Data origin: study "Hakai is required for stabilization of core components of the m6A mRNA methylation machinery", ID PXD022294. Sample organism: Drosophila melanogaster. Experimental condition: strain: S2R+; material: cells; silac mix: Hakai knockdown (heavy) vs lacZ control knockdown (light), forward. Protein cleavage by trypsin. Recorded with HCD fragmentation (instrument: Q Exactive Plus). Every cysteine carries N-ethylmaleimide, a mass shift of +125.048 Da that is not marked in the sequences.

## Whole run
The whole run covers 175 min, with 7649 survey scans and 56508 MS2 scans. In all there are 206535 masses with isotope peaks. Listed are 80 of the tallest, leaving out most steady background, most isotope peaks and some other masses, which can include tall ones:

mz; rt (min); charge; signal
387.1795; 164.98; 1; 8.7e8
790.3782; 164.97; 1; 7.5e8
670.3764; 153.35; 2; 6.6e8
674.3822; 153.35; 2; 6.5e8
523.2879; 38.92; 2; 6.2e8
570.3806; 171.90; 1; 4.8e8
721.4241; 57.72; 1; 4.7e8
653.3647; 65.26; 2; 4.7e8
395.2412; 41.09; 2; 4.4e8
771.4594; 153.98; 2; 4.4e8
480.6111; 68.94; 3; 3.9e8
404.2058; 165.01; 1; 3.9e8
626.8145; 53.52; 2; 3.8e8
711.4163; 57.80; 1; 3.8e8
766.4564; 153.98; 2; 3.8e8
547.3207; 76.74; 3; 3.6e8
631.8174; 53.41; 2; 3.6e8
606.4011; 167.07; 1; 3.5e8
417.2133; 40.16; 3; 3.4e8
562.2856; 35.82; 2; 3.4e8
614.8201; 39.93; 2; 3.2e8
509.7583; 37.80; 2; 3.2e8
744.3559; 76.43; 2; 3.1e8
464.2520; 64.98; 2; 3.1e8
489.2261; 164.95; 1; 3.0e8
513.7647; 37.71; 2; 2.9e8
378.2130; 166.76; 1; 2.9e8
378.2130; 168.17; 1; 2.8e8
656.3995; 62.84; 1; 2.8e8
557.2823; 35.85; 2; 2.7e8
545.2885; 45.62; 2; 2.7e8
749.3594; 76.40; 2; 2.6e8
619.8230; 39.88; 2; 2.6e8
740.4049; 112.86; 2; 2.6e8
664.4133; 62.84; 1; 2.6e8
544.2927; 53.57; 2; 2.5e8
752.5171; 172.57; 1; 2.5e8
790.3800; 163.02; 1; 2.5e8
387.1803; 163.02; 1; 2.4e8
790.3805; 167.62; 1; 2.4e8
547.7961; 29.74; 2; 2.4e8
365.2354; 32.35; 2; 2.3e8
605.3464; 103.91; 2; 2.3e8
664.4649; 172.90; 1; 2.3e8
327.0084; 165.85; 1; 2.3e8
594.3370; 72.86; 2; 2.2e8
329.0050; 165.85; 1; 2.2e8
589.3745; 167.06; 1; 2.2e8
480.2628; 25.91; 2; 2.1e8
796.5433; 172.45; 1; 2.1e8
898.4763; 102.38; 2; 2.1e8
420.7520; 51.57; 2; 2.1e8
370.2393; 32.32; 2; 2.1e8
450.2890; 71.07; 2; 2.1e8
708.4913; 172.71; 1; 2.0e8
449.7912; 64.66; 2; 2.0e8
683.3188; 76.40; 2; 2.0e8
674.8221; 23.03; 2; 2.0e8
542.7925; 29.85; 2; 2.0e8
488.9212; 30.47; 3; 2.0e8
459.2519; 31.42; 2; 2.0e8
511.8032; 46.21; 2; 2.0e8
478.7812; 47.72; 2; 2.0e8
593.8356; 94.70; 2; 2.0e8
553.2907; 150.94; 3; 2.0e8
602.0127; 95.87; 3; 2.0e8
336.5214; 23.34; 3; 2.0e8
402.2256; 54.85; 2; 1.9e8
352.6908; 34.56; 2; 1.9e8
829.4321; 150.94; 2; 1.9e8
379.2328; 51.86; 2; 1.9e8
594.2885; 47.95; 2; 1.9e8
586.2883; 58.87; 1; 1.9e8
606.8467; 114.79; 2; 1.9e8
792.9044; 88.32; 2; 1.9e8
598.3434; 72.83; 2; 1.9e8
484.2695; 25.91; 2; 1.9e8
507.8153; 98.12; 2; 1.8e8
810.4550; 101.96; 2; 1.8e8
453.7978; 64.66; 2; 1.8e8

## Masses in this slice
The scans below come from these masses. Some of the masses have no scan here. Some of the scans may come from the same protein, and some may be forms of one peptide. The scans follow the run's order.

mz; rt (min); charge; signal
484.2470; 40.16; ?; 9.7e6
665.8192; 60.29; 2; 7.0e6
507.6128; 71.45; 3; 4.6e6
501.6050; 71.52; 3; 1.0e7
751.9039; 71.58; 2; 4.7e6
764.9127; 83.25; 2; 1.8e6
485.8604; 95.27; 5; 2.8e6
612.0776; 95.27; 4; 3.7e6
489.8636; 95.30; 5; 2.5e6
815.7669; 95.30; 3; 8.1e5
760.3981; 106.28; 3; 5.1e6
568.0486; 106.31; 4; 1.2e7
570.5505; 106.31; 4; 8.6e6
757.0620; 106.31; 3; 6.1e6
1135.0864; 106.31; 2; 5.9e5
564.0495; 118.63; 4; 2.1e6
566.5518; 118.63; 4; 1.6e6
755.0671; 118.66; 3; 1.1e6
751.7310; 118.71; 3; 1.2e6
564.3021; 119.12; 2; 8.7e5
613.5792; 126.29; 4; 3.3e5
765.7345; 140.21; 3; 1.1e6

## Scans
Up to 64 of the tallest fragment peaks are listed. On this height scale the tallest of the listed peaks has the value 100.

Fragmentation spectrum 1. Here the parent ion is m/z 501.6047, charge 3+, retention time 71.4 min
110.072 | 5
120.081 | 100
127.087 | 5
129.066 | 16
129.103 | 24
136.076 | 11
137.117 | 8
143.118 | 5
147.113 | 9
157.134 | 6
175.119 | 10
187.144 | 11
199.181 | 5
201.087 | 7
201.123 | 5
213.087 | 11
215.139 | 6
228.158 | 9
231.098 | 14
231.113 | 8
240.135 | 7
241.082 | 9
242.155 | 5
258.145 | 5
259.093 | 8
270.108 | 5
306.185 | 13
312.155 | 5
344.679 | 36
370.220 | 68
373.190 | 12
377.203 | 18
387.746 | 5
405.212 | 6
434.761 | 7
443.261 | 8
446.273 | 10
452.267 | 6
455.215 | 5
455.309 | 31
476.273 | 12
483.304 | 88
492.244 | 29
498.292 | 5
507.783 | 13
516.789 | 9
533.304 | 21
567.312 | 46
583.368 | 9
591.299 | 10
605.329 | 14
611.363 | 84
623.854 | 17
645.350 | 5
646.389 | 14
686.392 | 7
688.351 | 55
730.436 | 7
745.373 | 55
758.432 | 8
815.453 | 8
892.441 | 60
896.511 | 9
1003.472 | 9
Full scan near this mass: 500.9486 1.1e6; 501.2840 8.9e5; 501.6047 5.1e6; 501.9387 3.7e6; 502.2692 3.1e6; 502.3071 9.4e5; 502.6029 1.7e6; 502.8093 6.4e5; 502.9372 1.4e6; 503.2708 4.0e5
Best candidate: RGVGIQFGPDVTEK
Confidence: near certain, 99%
Labelled peaks:
imm F 120.081
y1-18 129.103
y1 147.113
int VT 201.123
int PD 213.087
int TE 231.098
b5^2 242.155
y2-18 258.145
int GPD 270.108
b6^2 306.185
int PDV 312.155
y6^2 344.679
b4 370.220
y7^2 373.190
y3 377.203
a5 455.309
y4 476.273
b5 483.304
a6 583.368
y5 591.299
b12-18^2 605.329
b6 611.363
y6 688.351
a7 730.436
y7 745.373
b7 758.432
b8 815.453
y8 892.441
y9-17 1003.472

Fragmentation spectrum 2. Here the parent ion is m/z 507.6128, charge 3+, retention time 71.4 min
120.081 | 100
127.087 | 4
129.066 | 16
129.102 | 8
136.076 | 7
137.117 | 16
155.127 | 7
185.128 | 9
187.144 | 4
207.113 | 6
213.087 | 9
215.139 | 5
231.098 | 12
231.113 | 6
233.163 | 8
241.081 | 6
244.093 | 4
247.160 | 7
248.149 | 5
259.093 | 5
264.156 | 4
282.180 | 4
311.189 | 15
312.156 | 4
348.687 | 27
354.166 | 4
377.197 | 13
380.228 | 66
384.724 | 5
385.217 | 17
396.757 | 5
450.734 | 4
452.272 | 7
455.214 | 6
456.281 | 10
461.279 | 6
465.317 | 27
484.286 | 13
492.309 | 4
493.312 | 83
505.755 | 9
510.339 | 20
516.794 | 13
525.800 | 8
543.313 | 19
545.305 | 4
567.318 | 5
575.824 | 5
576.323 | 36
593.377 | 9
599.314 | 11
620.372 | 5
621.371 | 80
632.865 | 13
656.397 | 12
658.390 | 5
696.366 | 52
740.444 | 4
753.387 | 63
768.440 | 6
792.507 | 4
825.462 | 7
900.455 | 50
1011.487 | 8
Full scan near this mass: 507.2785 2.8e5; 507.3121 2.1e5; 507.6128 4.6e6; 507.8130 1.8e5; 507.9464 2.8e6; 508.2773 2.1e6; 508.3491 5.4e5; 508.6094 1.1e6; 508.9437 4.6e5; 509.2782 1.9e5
Best candidate: R(+10.01)GVGIQFGPDVTEK(+8.01)
Confidence: near certain, 99%
Labelled peaks:
imm F 120.081
y1-18 137.117
y1 155.127
b2-17 207.113
int PD 213.087
int TE 231.098
b5^2 247.160
b6^2 311.189
int PDV 312.156
y6^2 348.687
y7^2 377.197
b4 380.228
b7^2 384.724
y3 385.217
y8^2 450.734
a5 465.317
y4 484.286
b5 493.312
y9-18^2 505.755
a6 593.377
y5 599.314
b6 621.371
y6 696.366
a7 740.444
y7 753.387
b7 768.440
b8 825.462
y8 900.455
y9-17 1011.487

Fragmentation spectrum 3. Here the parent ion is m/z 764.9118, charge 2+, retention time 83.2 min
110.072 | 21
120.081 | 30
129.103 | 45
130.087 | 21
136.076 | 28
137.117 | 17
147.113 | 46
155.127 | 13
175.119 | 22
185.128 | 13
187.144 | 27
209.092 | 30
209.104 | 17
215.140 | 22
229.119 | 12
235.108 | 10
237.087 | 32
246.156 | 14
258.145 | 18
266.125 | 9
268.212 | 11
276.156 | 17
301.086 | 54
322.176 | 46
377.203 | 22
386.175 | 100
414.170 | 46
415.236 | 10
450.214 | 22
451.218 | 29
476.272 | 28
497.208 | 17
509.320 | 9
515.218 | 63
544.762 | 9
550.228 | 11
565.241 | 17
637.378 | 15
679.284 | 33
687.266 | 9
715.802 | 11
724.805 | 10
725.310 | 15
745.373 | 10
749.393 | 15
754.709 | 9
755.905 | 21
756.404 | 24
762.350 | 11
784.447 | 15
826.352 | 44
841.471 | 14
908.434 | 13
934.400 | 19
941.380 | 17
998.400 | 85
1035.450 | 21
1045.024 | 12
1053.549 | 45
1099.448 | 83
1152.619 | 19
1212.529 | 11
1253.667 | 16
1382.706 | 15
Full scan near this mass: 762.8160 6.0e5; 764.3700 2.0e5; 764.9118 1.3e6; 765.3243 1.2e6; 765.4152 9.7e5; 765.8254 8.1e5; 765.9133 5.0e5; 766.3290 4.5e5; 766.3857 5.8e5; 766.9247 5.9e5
Best candidate: unknown

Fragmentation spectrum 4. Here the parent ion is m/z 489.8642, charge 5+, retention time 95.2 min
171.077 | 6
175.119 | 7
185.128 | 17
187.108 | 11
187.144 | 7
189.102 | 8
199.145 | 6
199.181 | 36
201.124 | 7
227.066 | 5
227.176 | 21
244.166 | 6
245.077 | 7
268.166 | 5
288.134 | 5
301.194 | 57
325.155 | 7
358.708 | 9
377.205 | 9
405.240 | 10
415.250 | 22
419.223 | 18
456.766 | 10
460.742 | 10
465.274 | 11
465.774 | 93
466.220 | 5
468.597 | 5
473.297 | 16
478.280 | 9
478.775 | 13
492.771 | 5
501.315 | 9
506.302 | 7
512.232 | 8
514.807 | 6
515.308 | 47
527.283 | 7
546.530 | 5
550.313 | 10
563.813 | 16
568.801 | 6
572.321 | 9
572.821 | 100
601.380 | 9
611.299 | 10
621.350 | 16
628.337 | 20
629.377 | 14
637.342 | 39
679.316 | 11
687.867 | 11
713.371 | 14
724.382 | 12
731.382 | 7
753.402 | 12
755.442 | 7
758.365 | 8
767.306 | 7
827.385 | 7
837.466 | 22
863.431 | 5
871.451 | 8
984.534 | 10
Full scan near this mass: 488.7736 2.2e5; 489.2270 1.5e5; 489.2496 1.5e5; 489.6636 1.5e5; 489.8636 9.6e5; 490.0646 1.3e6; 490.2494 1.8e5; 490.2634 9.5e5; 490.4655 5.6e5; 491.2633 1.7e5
Best candidate: ILVM(+15.99)HGGLFSTEDVTLDHIR(+10.01)R(+10.01)
Confidence: near certain, 98%
Labelled peaks:
y1 185.128
a2 199.181
int VT 201.124
int ED-18 227.066
b2 227.176
int ED 245.077
y4^2 301.194
y5^2 358.708
y6^2 415.250
y7-18^2 456.766
y7^2 465.774
b9^2 492.771
y8-18^2 506.302
y8^2 515.308
b10-18^2 527.283
y9-18^2 563.813
y9^2 572.821
y4 601.380
y10-18^2 628.337
y10^2 637.342
y11^2 687.867
b7 724.382
y12^2 731.382
b8 837.466
b9 984.534

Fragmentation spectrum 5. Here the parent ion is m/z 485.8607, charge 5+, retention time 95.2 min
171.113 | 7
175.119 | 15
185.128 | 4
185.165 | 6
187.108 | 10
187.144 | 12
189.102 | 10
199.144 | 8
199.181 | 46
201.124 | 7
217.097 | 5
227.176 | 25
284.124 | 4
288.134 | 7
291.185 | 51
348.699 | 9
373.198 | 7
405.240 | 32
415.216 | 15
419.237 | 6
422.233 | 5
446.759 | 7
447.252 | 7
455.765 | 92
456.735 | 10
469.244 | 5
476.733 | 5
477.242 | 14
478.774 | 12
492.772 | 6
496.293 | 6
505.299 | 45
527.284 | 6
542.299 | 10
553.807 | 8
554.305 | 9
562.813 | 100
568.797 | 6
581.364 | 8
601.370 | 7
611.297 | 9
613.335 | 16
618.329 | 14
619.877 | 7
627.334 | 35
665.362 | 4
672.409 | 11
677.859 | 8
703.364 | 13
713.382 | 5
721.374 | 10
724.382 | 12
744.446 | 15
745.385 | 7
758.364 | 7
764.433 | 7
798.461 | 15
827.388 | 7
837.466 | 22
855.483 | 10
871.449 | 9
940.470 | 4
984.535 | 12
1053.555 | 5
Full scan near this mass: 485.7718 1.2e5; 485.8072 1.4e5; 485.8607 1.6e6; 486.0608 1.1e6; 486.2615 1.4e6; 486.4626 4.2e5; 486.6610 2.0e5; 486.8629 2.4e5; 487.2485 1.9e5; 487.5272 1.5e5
Relative to scan 4, this peptide measures about 20.02 Da lighter. Shared peaks include that scan's b2, b7, b8, b9 and b9^2. Moved by the same mass, divided by the ion's charge: that scan's y4 to 581.364, y4^2 to 291.185, y5^2 to 348.699, y6^2 to 405.240, y7^2 to 455.765.
Best candidate: ILVM(+15.99)HGGLFSTEDVTLDHIRR
Confidence: near certain, 99%
Labelled peaks:
int GL 171.113
y1 175.119
a2 199.181
int VT 201.124
b2 227.176
y4^2 291.185
y5^2 348.699
y6^2 405.240
b8^2 419.237
y7-18^2 446.759
y7-17^2 447.252
y7^2 455.765
b9^2 492.772
y8-18^2 496.293
y8^2 505.299
b10-18^2 527.284
y9-18^2 553.807
y9-17^2 554.305
y9^2 562.813
y4 581.364
y10-18^2 618.329
y10^2 627.334
y11^2 677.859
y12^2 721.374
b7 724.382
b8 837.466
y15-17^2 871.449
b9 984.535
b10-18 1053.555

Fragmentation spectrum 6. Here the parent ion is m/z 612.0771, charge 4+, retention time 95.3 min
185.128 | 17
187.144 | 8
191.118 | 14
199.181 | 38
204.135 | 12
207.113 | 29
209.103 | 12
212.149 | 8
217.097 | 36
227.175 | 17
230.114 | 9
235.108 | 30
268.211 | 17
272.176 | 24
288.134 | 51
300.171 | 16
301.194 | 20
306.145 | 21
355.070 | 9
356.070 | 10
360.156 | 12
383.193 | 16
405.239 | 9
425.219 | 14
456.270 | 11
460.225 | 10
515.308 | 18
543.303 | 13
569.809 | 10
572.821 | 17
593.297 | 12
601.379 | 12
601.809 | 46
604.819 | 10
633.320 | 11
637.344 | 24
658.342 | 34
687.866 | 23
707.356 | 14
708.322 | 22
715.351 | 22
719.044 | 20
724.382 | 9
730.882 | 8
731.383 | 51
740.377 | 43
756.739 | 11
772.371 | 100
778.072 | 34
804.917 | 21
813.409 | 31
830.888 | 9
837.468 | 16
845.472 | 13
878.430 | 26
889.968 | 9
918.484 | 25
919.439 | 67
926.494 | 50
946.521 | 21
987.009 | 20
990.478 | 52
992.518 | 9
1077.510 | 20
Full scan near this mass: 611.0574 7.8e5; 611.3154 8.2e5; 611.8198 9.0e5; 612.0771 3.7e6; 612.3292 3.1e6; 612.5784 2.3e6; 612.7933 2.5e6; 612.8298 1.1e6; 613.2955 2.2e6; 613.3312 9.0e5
Same neutral mass as scan 4, at another charge and at about the same time. The peaks in common include that scan's y1, y4, y4^2, y8^2, y9^2, y10^2, y11^2 and y12^2.
Best candidate: ILVM(+15.99)HGGLFSTEDVTLDHIR(+10.01)R(+10.01)
Confidence: near certain, 99%
Labelled peaks:
y1 185.128
a2 199.181
b2 227.175
y4^2 301.194
y8^2 515.308
y9^2 572.821
y4 601.379
y10^2 637.344
y17^3 658.342
y11^2 687.866
y18^3 707.356
b7 724.382
y12^2 731.383
y19^3 740.377
y20^3 778.072
y13^2 804.917
b8 837.468
y15^2 889.968
y16^2 918.484
y17^2 987.009

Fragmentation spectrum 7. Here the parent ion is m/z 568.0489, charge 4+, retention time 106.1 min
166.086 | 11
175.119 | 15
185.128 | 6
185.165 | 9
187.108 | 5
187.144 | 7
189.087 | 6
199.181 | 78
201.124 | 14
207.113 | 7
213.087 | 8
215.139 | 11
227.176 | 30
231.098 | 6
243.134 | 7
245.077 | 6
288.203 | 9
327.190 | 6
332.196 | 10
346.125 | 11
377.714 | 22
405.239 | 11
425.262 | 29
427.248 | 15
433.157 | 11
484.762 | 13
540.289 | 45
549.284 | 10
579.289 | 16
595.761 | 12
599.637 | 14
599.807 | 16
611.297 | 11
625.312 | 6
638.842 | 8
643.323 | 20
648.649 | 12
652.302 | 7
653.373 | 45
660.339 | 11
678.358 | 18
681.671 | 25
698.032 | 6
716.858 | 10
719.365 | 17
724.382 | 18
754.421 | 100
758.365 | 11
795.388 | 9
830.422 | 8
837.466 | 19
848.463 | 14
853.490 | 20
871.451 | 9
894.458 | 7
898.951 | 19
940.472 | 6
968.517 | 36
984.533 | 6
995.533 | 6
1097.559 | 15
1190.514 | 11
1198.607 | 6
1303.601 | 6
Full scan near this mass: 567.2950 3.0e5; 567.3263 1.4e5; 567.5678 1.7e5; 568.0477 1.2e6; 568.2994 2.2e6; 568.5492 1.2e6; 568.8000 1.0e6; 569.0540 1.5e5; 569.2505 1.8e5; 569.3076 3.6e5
Compared with scan 5, this peptide measures about 156.10 Da lighter. Recurring here: scan 5's b2, b7, b8, b9 and y1. Shifted by that mass, divided by the ion's charge: that scan's y4 to 425.262 (y3 here), y6^2 to 327.190 (y5^2 here), y7^2 to 377.714 (y6^2 here), y8^2 to 427.248 (y7^2 here), y9^2 to 484.762 (y8^2 here).
Best candidate: ILVM(+15.99)HGGLFSTEDVTLDHIR
Confidence: near certain, 99%
Labelled peaks:
y1 175.119
int TL-28 187.144
int ST 189.087
a2 199.181
int VT 201.124
int TE-18 213.087
int TL 215.139
b2 227.176
int TE 231.098
int ED 245.077
y2 288.203
y5^2 327.190
int TED 346.125
y6^2 377.714
y3 425.262
y7^2 427.248
int STED 433.157
y8^2 484.762
y4 540.289
y9^2 549.284
y16^3 599.637
y10^2 599.807
y11^2 643.323
y17^3 648.649
y5 653.373
y18^3 681.671
y12^2 716.858
y19^3 719.365
b7 724.382
y6 754.421
y15^2 830.422
b8 837.466
y7 853.490
y16^2 898.951
y8 968.517
b9 984.533
y9 1097.559
y10 1198.607

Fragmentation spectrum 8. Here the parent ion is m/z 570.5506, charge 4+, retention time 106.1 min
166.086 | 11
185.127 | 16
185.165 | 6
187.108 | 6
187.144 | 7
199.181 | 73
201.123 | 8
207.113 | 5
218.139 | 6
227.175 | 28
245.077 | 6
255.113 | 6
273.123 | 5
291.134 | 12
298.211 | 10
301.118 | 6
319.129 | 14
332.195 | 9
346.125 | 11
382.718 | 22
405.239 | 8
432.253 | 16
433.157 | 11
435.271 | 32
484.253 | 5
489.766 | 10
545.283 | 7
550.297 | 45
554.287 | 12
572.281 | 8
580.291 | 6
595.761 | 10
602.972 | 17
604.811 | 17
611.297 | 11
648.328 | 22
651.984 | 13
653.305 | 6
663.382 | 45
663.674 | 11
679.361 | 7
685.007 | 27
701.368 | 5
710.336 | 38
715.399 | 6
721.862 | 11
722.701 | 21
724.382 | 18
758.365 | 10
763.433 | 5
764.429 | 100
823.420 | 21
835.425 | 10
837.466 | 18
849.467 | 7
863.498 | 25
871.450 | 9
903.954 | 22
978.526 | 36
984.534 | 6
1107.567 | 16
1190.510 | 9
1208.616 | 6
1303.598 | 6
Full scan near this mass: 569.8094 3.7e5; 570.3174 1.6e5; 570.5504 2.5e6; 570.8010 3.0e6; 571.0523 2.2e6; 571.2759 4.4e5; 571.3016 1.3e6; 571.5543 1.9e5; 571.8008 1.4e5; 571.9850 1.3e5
Relative to scan 7, this peptide measures about 10.01 Da heavier. Shared peaks include that scan's b2, b7, b8 and b9. Shifted by that mass: that scan's y1 to 185.127, y2 to 298.211, y3 to 435.271, y4 to 550.297, y5 to 663.382.
Best candidate: ILVM(+15.99)HGGLFSTEDVTLDHIR(+10.01)
Confidence: near certain, 99%
Labelled peaks:
y1 185.127
a2 199.181
int VT 201.123
y3^2 218.139
b2 227.175
int ED 245.077
y2 298.211
y5^2 332.195
int TED 346.125
y6^2 382.718
y7^2 432.253
int STED 433.157
y3 435.271
y8^2 489.766
y9-18^2 545.283
y4 550.297
y9^2 554.287
y16^3 602.972
y10^2 604.811
y11^2 648.328
y17^3 651.984
y5 663.382
y18^3 685.007
y12^2 721.862
y19^3 722.701
b7 724.382
y6 764.429
y15^2 835.425
b8 837.466
y7 863.498
y16^2 903.954
y8 978.526
b9 984.534
y9 1107.567
y10 1208.616

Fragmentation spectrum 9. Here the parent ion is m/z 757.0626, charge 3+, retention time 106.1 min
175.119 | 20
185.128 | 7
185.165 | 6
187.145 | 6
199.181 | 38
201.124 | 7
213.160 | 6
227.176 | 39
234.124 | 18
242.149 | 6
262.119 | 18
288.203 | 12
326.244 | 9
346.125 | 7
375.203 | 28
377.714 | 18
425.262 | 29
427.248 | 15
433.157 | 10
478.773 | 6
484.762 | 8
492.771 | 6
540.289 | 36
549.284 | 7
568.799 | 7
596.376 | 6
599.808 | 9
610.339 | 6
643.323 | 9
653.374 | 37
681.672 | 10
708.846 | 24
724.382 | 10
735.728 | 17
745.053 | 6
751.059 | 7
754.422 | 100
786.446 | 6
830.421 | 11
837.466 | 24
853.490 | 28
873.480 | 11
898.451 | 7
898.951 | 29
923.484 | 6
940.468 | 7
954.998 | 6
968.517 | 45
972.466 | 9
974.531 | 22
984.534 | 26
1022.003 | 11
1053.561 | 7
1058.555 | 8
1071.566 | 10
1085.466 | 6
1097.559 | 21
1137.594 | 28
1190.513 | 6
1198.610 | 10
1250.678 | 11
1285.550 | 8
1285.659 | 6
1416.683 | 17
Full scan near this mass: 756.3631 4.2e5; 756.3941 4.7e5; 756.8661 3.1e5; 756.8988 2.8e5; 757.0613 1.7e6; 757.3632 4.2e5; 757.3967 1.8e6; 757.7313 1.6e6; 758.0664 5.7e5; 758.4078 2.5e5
The same neutral mass as scan 7, in a different charge state and at about the same time. Shared peaks include that scan's y9, y9^2, y10, y10^2, y11^2, y15^2, y16^2 and y18^3.
Best candidate: ILVM(+15.99)HGGLFSTEDVTLDHIR
Confidence: near certain, 99%
Labelled peaks:
y1 175.119
int LV-28 185.165
a2 199.181
int VT 201.124
int LV 213.160
b2 227.176
y2 288.203
b3 326.244
int TED 346.125
int GGLF 375.203
y6^2 377.714
y3 425.262
y7^2 427.248
int STED 433.157
y8^2 484.762
b9^2 492.771
y4 540.289
y9^2 549.284
y10^2 599.808
b5 610.339
y11^2 643.323
y5 653.374
y18^3 681.672
b13^2 708.846
b7 724.382
p-64^3 735.728
p-18^3 751.059
y6 754.422
y15^2 830.421
b8 837.466
y7 853.490
y16^2 898.951
y17-64^2 940.468
y8 968.517
y17^2 972.466
b9 984.534
y18^2 1022.003
b10-18 1053.561
b10 1071.566
y9 1097.559
y10 1198.610
b13 1416.683

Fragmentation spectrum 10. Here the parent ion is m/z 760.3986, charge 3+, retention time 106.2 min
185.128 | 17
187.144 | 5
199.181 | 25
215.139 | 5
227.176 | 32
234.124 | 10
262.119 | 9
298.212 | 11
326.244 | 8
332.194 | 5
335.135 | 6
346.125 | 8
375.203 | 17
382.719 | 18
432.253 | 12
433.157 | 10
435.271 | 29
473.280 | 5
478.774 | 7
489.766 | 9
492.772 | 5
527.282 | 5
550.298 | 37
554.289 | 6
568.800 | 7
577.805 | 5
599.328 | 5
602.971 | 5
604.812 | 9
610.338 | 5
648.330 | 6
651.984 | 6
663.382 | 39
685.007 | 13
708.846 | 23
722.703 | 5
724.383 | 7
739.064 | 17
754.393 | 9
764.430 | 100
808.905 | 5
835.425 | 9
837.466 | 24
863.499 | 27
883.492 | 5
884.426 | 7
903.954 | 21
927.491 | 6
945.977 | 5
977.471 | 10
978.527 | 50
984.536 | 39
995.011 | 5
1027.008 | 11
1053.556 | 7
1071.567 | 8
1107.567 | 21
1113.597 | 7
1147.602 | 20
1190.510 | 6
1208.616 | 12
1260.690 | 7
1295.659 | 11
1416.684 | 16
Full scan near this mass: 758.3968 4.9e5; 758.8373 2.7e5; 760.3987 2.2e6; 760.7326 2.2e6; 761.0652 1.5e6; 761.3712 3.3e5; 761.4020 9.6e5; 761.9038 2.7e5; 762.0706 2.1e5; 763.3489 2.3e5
The same neutral mass as scan 8, in a different charge state and at about the same time. Shared peaks include that scan's y10, y10^2, y11^2, y15^2, y16^2, y17^3, y18^3 and y19^3.
Best candidate: ILVM(+15.99)HGGLFSTEDVTLDHIR(+10.01)
Confidence: near certain, 99%
Labelled peaks:
y1 185.128
int TL-28 187.144
a2 199.181
int TL 215.139
b2 227.176
y2 298.212
b3 326.244
y5^2 332.194
int TED 346.125
int GGLF 375.203
y6^2 382.719
y7^2 432.253
int STED 433.157
y3 435.271
b4 473.280
y8^2 489.766
b9^2 492.772
b10-18^2 527.282
y4 550.298
y9^2 554.289
b11-18^2 577.805
y10^2 604.812
b5 610.338
y11^2 648.330
y17^3 651.984
y5 663.382
y18^3 685.007
b13^2 708.846
y19^3 722.703
b7 724.383
p-64^3 739.064
p-18^3 754.393
y6 764.430
b15^2 808.905
y15^2 835.425
b8 837.466
y7 863.499
y16^2 903.954
y17^2 977.471
y8 978.527
b9 984.536
y18-64^2 995.011
y18^2 1027.008
b10-18 1053.556
b10 1071.567
y9 1107.567
y10 1208.616
y11 1295.659
b13 1416.684

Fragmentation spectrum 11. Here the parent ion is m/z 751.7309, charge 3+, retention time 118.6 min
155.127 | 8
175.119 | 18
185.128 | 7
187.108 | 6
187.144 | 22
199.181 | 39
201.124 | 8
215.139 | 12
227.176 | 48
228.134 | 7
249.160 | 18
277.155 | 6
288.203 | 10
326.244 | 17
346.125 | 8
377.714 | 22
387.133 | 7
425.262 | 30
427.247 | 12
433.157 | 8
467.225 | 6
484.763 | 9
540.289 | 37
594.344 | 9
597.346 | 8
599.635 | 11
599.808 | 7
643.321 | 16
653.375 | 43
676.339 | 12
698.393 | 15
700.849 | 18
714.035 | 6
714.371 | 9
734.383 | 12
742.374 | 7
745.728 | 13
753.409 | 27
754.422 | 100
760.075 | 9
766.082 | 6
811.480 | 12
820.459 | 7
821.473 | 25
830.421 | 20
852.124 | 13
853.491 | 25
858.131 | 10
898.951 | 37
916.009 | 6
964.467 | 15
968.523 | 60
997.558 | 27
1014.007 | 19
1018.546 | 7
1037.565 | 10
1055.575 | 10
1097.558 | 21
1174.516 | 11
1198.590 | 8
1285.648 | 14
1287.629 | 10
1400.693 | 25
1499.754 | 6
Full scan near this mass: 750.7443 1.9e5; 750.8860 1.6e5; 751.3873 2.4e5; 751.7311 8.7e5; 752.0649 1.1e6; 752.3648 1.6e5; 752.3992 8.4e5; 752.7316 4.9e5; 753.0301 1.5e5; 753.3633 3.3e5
Relative to scan 9, this peptide measures about 16.00 Da lighter. The peaks in common include scan 9's y6^2, y7, y7^2, y9, y10^2, y11^2, y15^2 and y16^2. Shifted by that mass, divided by the ion's charge: that scan's b5 to 594.344, b8 to 821.473, b10 to 1055.575, b13 to 1400.693, b13^2 to 700.849.
Best candidate: ILVMHGGLFSTEDVTLDHIR
Confidence: near certain, 99%
Labelled peaks:
y1 175.119
int TL-28 187.144
a2 199.181
int VT 201.124
int TL 215.139
b2 227.176
int GGL 228.134
y2 288.203
b3 326.244
int TED 346.125
y6^2 377.714
y3 425.262
y7^2 427.247
int STED 433.157
int TLDH 467.225
y4 540.289
b5 594.344
y10^2 599.808
y11^2 643.321
y5 653.375
y18^3 676.339
b13^2 700.849
y19^3 714.035
y19^3 isotope 714.371
p-18^3 745.728
y6 754.422
b8 821.473
y15^2 830.421
y7 853.491
y16^2 898.951
y17^2 964.467
y18^2 1014.007
b10-18 1037.565
b10 1055.575
y9 1097.558
b13 1400.693
b14 1499.754

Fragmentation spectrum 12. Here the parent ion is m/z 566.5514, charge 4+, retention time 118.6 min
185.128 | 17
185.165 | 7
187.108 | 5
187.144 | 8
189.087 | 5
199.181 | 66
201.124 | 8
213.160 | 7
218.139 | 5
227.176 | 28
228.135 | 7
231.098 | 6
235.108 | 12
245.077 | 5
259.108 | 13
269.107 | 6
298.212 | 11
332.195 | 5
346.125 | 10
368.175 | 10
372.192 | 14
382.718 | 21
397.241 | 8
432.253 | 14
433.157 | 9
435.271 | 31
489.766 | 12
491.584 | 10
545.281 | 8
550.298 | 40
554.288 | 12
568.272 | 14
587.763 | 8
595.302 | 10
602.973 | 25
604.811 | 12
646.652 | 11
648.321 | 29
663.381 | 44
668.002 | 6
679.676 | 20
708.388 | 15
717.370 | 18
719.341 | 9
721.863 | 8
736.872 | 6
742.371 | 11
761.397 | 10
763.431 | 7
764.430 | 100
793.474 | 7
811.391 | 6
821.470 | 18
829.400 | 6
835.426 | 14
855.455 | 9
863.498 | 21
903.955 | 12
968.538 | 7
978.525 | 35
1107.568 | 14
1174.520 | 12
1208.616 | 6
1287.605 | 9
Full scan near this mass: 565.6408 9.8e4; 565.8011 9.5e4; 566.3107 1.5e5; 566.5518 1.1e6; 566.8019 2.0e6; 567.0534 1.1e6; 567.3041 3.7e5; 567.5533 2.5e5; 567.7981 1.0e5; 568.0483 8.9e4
Against scan 11, the neutral mass is about 10.01 Da heavier. Recurring here: that scan's b2 and b8. Shifted by that mass: scan 11's y1 to 185.128, y2 to 298.212, y3 to 435.271, y4 to 550.298, y5 to 663.381.
Best candidate: ILVMHGGLFSTEDVTLDHIR(+10.01)
Confidence: near certain, 99%
Labelled peaks:
y1 185.128
int LV-28 185.165
int ST 189.087
a2 199.181
int VT 201.124
int LV 213.160
y3^2 218.139
b2 227.176
int GGL 228.135
int TE 231.098
int FS 235.108
int ED 245.077
int MH 269.107
y2 298.212
y5^2 332.195
int TED 346.125
int VMH 368.175
y6^2 382.718
y7^2 432.253
int STED 433.157
y3 435.271
y8^2 489.766
y9-18^2 545.281
y4 550.298
y9^2 554.288
y16^3 602.973
y10^2 604.811
y17^3 646.652
y11^2 648.321
y5 663.381
y18^3 679.676
b7 708.388
y19^3 717.370
y12^2 721.863
y6 764.430
a8 793.474
b8 821.470
y15^2 835.426
y7 863.498
y16^2 903.955
b9 968.538
y8 978.525
y9 1107.568
y10 1208.616

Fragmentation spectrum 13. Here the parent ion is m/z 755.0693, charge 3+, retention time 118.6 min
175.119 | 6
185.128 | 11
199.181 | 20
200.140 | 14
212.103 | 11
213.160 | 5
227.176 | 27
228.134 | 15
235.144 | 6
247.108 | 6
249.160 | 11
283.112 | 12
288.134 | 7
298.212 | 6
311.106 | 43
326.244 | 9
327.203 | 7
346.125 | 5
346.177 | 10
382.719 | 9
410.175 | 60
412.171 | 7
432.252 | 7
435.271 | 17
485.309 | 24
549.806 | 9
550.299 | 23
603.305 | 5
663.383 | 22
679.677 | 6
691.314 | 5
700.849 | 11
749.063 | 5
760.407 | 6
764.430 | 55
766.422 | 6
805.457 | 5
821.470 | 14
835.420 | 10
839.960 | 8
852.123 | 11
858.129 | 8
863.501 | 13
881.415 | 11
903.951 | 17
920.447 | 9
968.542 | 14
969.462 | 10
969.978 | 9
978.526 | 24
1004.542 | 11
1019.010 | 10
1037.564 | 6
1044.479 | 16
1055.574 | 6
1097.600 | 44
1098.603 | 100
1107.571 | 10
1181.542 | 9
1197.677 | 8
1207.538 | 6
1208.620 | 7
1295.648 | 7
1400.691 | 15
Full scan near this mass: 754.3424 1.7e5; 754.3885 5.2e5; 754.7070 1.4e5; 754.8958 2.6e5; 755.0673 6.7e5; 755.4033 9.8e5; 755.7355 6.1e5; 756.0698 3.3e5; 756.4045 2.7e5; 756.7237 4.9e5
The same neutral mass as scan 12, at another charge and at about the same time. Shared peaks include scan 12's y7, y7^2, y8, y9, y10, y15^2, y16^2 and y18^3.
Best candidate: ILVMHGGLFSTEDVTLDHIR(+10.01)
Confidence: near certain, 99%
Labelled peaks:
y1 185.128
a2 199.181
int LV 213.160
b2 227.176
int GGL 228.134
y2 298.212
b3 326.244
int TED 346.125
y6^2 382.719
y7^2 432.252
y3 435.271
y4 550.299
y5 663.383
y18^3 679.677
b13^2 700.849
p-18^3 749.063
y6 764.430
b8 821.470
y15^2 835.420
y7 863.501
y16^2 903.951
b9 968.542
y8 978.526
y18^2 1019.010
b10-18 1037.564
b10 1055.574
y9 1107.571
y10 1208.620
y11 1295.648
b13 1400.691

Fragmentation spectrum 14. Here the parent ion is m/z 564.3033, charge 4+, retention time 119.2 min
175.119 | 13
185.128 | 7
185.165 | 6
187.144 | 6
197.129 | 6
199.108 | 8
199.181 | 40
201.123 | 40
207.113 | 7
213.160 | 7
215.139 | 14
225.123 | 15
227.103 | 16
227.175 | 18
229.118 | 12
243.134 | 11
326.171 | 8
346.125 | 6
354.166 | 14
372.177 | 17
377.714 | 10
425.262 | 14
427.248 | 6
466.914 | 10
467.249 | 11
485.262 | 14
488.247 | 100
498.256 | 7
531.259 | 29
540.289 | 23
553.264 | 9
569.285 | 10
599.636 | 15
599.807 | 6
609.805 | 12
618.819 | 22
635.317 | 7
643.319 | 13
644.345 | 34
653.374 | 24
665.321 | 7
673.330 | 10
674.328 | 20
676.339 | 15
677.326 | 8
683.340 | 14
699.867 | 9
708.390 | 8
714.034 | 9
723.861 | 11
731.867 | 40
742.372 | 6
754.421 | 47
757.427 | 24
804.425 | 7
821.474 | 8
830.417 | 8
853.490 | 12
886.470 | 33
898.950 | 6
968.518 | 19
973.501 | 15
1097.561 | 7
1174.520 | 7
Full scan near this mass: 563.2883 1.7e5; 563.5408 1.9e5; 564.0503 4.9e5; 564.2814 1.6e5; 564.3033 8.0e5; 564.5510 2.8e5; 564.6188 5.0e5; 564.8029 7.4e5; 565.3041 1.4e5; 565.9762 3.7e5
Best candidate: ILVMHGGLFSTEDVTLDHIR as its M+1 isotope
Confidence: very likely, 90%
Labelled peaks:
y1 175.119
a2 199.181
b2 227.175
int TED 346.125
y6^2 377.714
y3 425.262
y7^2 427.248
y4 540.289
y16^3 599.636
y10^2 599.807
y11^2 643.319
y5 653.374
y18^3 676.339
b7 708.390
y19^3 714.034
y6 754.421
b8 821.474
y15^2 830.417
y7 853.490
y16^2 898.950
y8 968.518
y9 1097.561

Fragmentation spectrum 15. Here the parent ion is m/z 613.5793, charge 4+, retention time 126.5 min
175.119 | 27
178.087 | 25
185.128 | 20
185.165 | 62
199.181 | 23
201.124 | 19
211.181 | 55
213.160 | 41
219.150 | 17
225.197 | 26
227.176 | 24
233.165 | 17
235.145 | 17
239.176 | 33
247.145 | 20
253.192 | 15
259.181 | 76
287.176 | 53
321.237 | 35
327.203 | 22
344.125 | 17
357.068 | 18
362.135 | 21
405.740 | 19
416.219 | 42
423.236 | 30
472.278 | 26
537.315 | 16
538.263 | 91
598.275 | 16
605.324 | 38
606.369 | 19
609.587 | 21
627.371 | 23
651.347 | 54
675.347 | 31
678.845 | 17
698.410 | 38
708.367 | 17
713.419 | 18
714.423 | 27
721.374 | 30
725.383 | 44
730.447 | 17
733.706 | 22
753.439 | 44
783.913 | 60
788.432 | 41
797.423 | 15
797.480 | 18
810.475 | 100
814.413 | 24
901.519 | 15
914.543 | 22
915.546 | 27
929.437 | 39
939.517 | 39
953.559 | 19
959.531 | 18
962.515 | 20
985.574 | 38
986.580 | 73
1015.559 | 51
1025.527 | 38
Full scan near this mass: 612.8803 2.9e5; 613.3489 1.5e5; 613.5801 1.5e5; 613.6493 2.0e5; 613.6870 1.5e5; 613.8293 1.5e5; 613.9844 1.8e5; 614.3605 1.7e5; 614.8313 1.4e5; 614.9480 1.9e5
Best candidate: no reliable match

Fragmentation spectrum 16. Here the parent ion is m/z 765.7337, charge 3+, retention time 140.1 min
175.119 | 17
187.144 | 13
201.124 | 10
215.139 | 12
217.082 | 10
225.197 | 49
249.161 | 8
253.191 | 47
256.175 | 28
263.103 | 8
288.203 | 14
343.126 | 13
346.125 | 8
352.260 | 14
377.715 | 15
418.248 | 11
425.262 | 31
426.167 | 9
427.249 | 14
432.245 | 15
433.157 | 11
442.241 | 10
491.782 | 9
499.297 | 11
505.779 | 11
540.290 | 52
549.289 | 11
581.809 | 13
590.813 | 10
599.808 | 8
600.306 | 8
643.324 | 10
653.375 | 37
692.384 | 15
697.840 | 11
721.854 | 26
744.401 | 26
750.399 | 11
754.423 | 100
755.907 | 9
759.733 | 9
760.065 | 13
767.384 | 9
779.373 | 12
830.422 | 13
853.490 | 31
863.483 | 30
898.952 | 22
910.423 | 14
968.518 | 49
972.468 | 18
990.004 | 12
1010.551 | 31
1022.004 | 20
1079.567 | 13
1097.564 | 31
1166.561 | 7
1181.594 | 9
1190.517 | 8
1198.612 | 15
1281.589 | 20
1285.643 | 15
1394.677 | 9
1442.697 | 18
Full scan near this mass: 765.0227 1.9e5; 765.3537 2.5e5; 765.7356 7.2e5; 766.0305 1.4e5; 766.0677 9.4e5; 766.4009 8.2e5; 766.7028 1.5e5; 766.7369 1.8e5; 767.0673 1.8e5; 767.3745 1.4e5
Relative to scan 7, the neutral mass is about 26.01 Da heavier. The peaks in common include that scan's y6, y6^2, y7, y7^2, y8, y11^2, y15^2 and y16^2. Moved by the same mass: that scan's b2 to 253.191, b7 to 750.399, b8 to 863.483, b9 to 1010.551.
Best candidate: (+26.02)-ILVM(+15.99)HGGLFSTEDVTLDHIR
Confidence: very likely, 90%
Labelled peaks:
y1 175.119
int TL-28 187.144
int VT 201.124
int TL 215.139
a2 225.197
b2 253.191
y2 288.203
int TED 346.125
b3 352.260
y6^2 377.715
y7-18^2 418.248
y3 425.262
y7^2 427.249
b8^2 432.245
int STED 433.157
b4 499.297
b9^2 505.779
y4 540.290
b11-18^2 590.813
y11^2 643.324
y5 653.375
b13^2 721.854
p-64^3 744.401
b7 750.399
y6 754.423
p-18^3 759.733
p-18^3 isotope 760.065
y15^2 830.422
y7 853.490
b8 863.483
y16^2 898.952
y8 968.518
y17^2 972.468
y18-64^2 990.004
b9 1010.551
y18^2 1022.004
b10-18 1079.567
y11 1285.643
b13 1442.697

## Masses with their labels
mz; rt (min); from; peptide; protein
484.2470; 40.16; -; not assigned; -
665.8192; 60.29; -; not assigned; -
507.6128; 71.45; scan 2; R(+10.01)GVGIQFGPDVTEK(+8.01); PpD3
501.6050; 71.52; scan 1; RGVGIQFGPDVTEK; PpD3
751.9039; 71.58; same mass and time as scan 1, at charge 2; RGVGIQFGPDVTEK; PpD3
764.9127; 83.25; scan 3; not assigned; -
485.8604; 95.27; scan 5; ILVM(+15.99)HGGLFSTEDVTLDHIRR; PpD3
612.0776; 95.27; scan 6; ILVM(+15.99)HGGLFSTEDVTLDHIR(+10.01)R(+10.01); PpD3
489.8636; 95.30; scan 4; ILVM(+15.99)HGGLFSTEDVTLDHIR(+10.01)R(+10.01); PpD3
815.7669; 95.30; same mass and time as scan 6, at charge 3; ILVM(+15.99)HGGLFSTEDVTLDHIR(+10.01)R(+10.01); PpD3
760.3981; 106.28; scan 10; ILVM(+15.99)HGGLFSTEDVTLDHIR(+10.01); PpD3
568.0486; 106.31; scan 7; ILVM(+15.99)HGGLFSTEDVTLDHIR; PpD3
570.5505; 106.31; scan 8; ILVM(+15.99)HGGLFSTEDVTLDHIR(+10.01); PpD3
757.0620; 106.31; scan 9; ILVM(+15.99)HGGLFSTEDVTLDHIR; PpD3
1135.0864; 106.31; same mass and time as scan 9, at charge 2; ILVM(+15.99)HGGLFSTEDVTLDHIR; PpD3
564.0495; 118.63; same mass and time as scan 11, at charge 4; ILVMHGGLFSTEDVTLDHIR; PpD3
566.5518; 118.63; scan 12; ILVMHGGLFSTEDVTLDHIR(+10.01); PpD3
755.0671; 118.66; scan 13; ILVMHGGLFSTEDVTLDHIR(+10.01); PpD3
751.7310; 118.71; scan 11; ILVMHGGLFSTEDVTLDHIR; PpD3
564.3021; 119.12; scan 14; ILVMHGGLFSTEDVTLDHIR as its M+1 isotope; PpD3
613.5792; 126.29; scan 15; not assigned; -
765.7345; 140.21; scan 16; (+26.02)-ILVM(+15.99)HGGLFSTEDVTLDHIR; PpD3

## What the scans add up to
- Scans 1, 2, 4, 5, 6, 7, 8, 9, 10, 11, 12, 13, 14 and 16: 3 peptides of protein-serine/threonine phosphatase (PpD3, Q9VH81). These scans cover residues 370-390 and 422-435 of its 520 residues.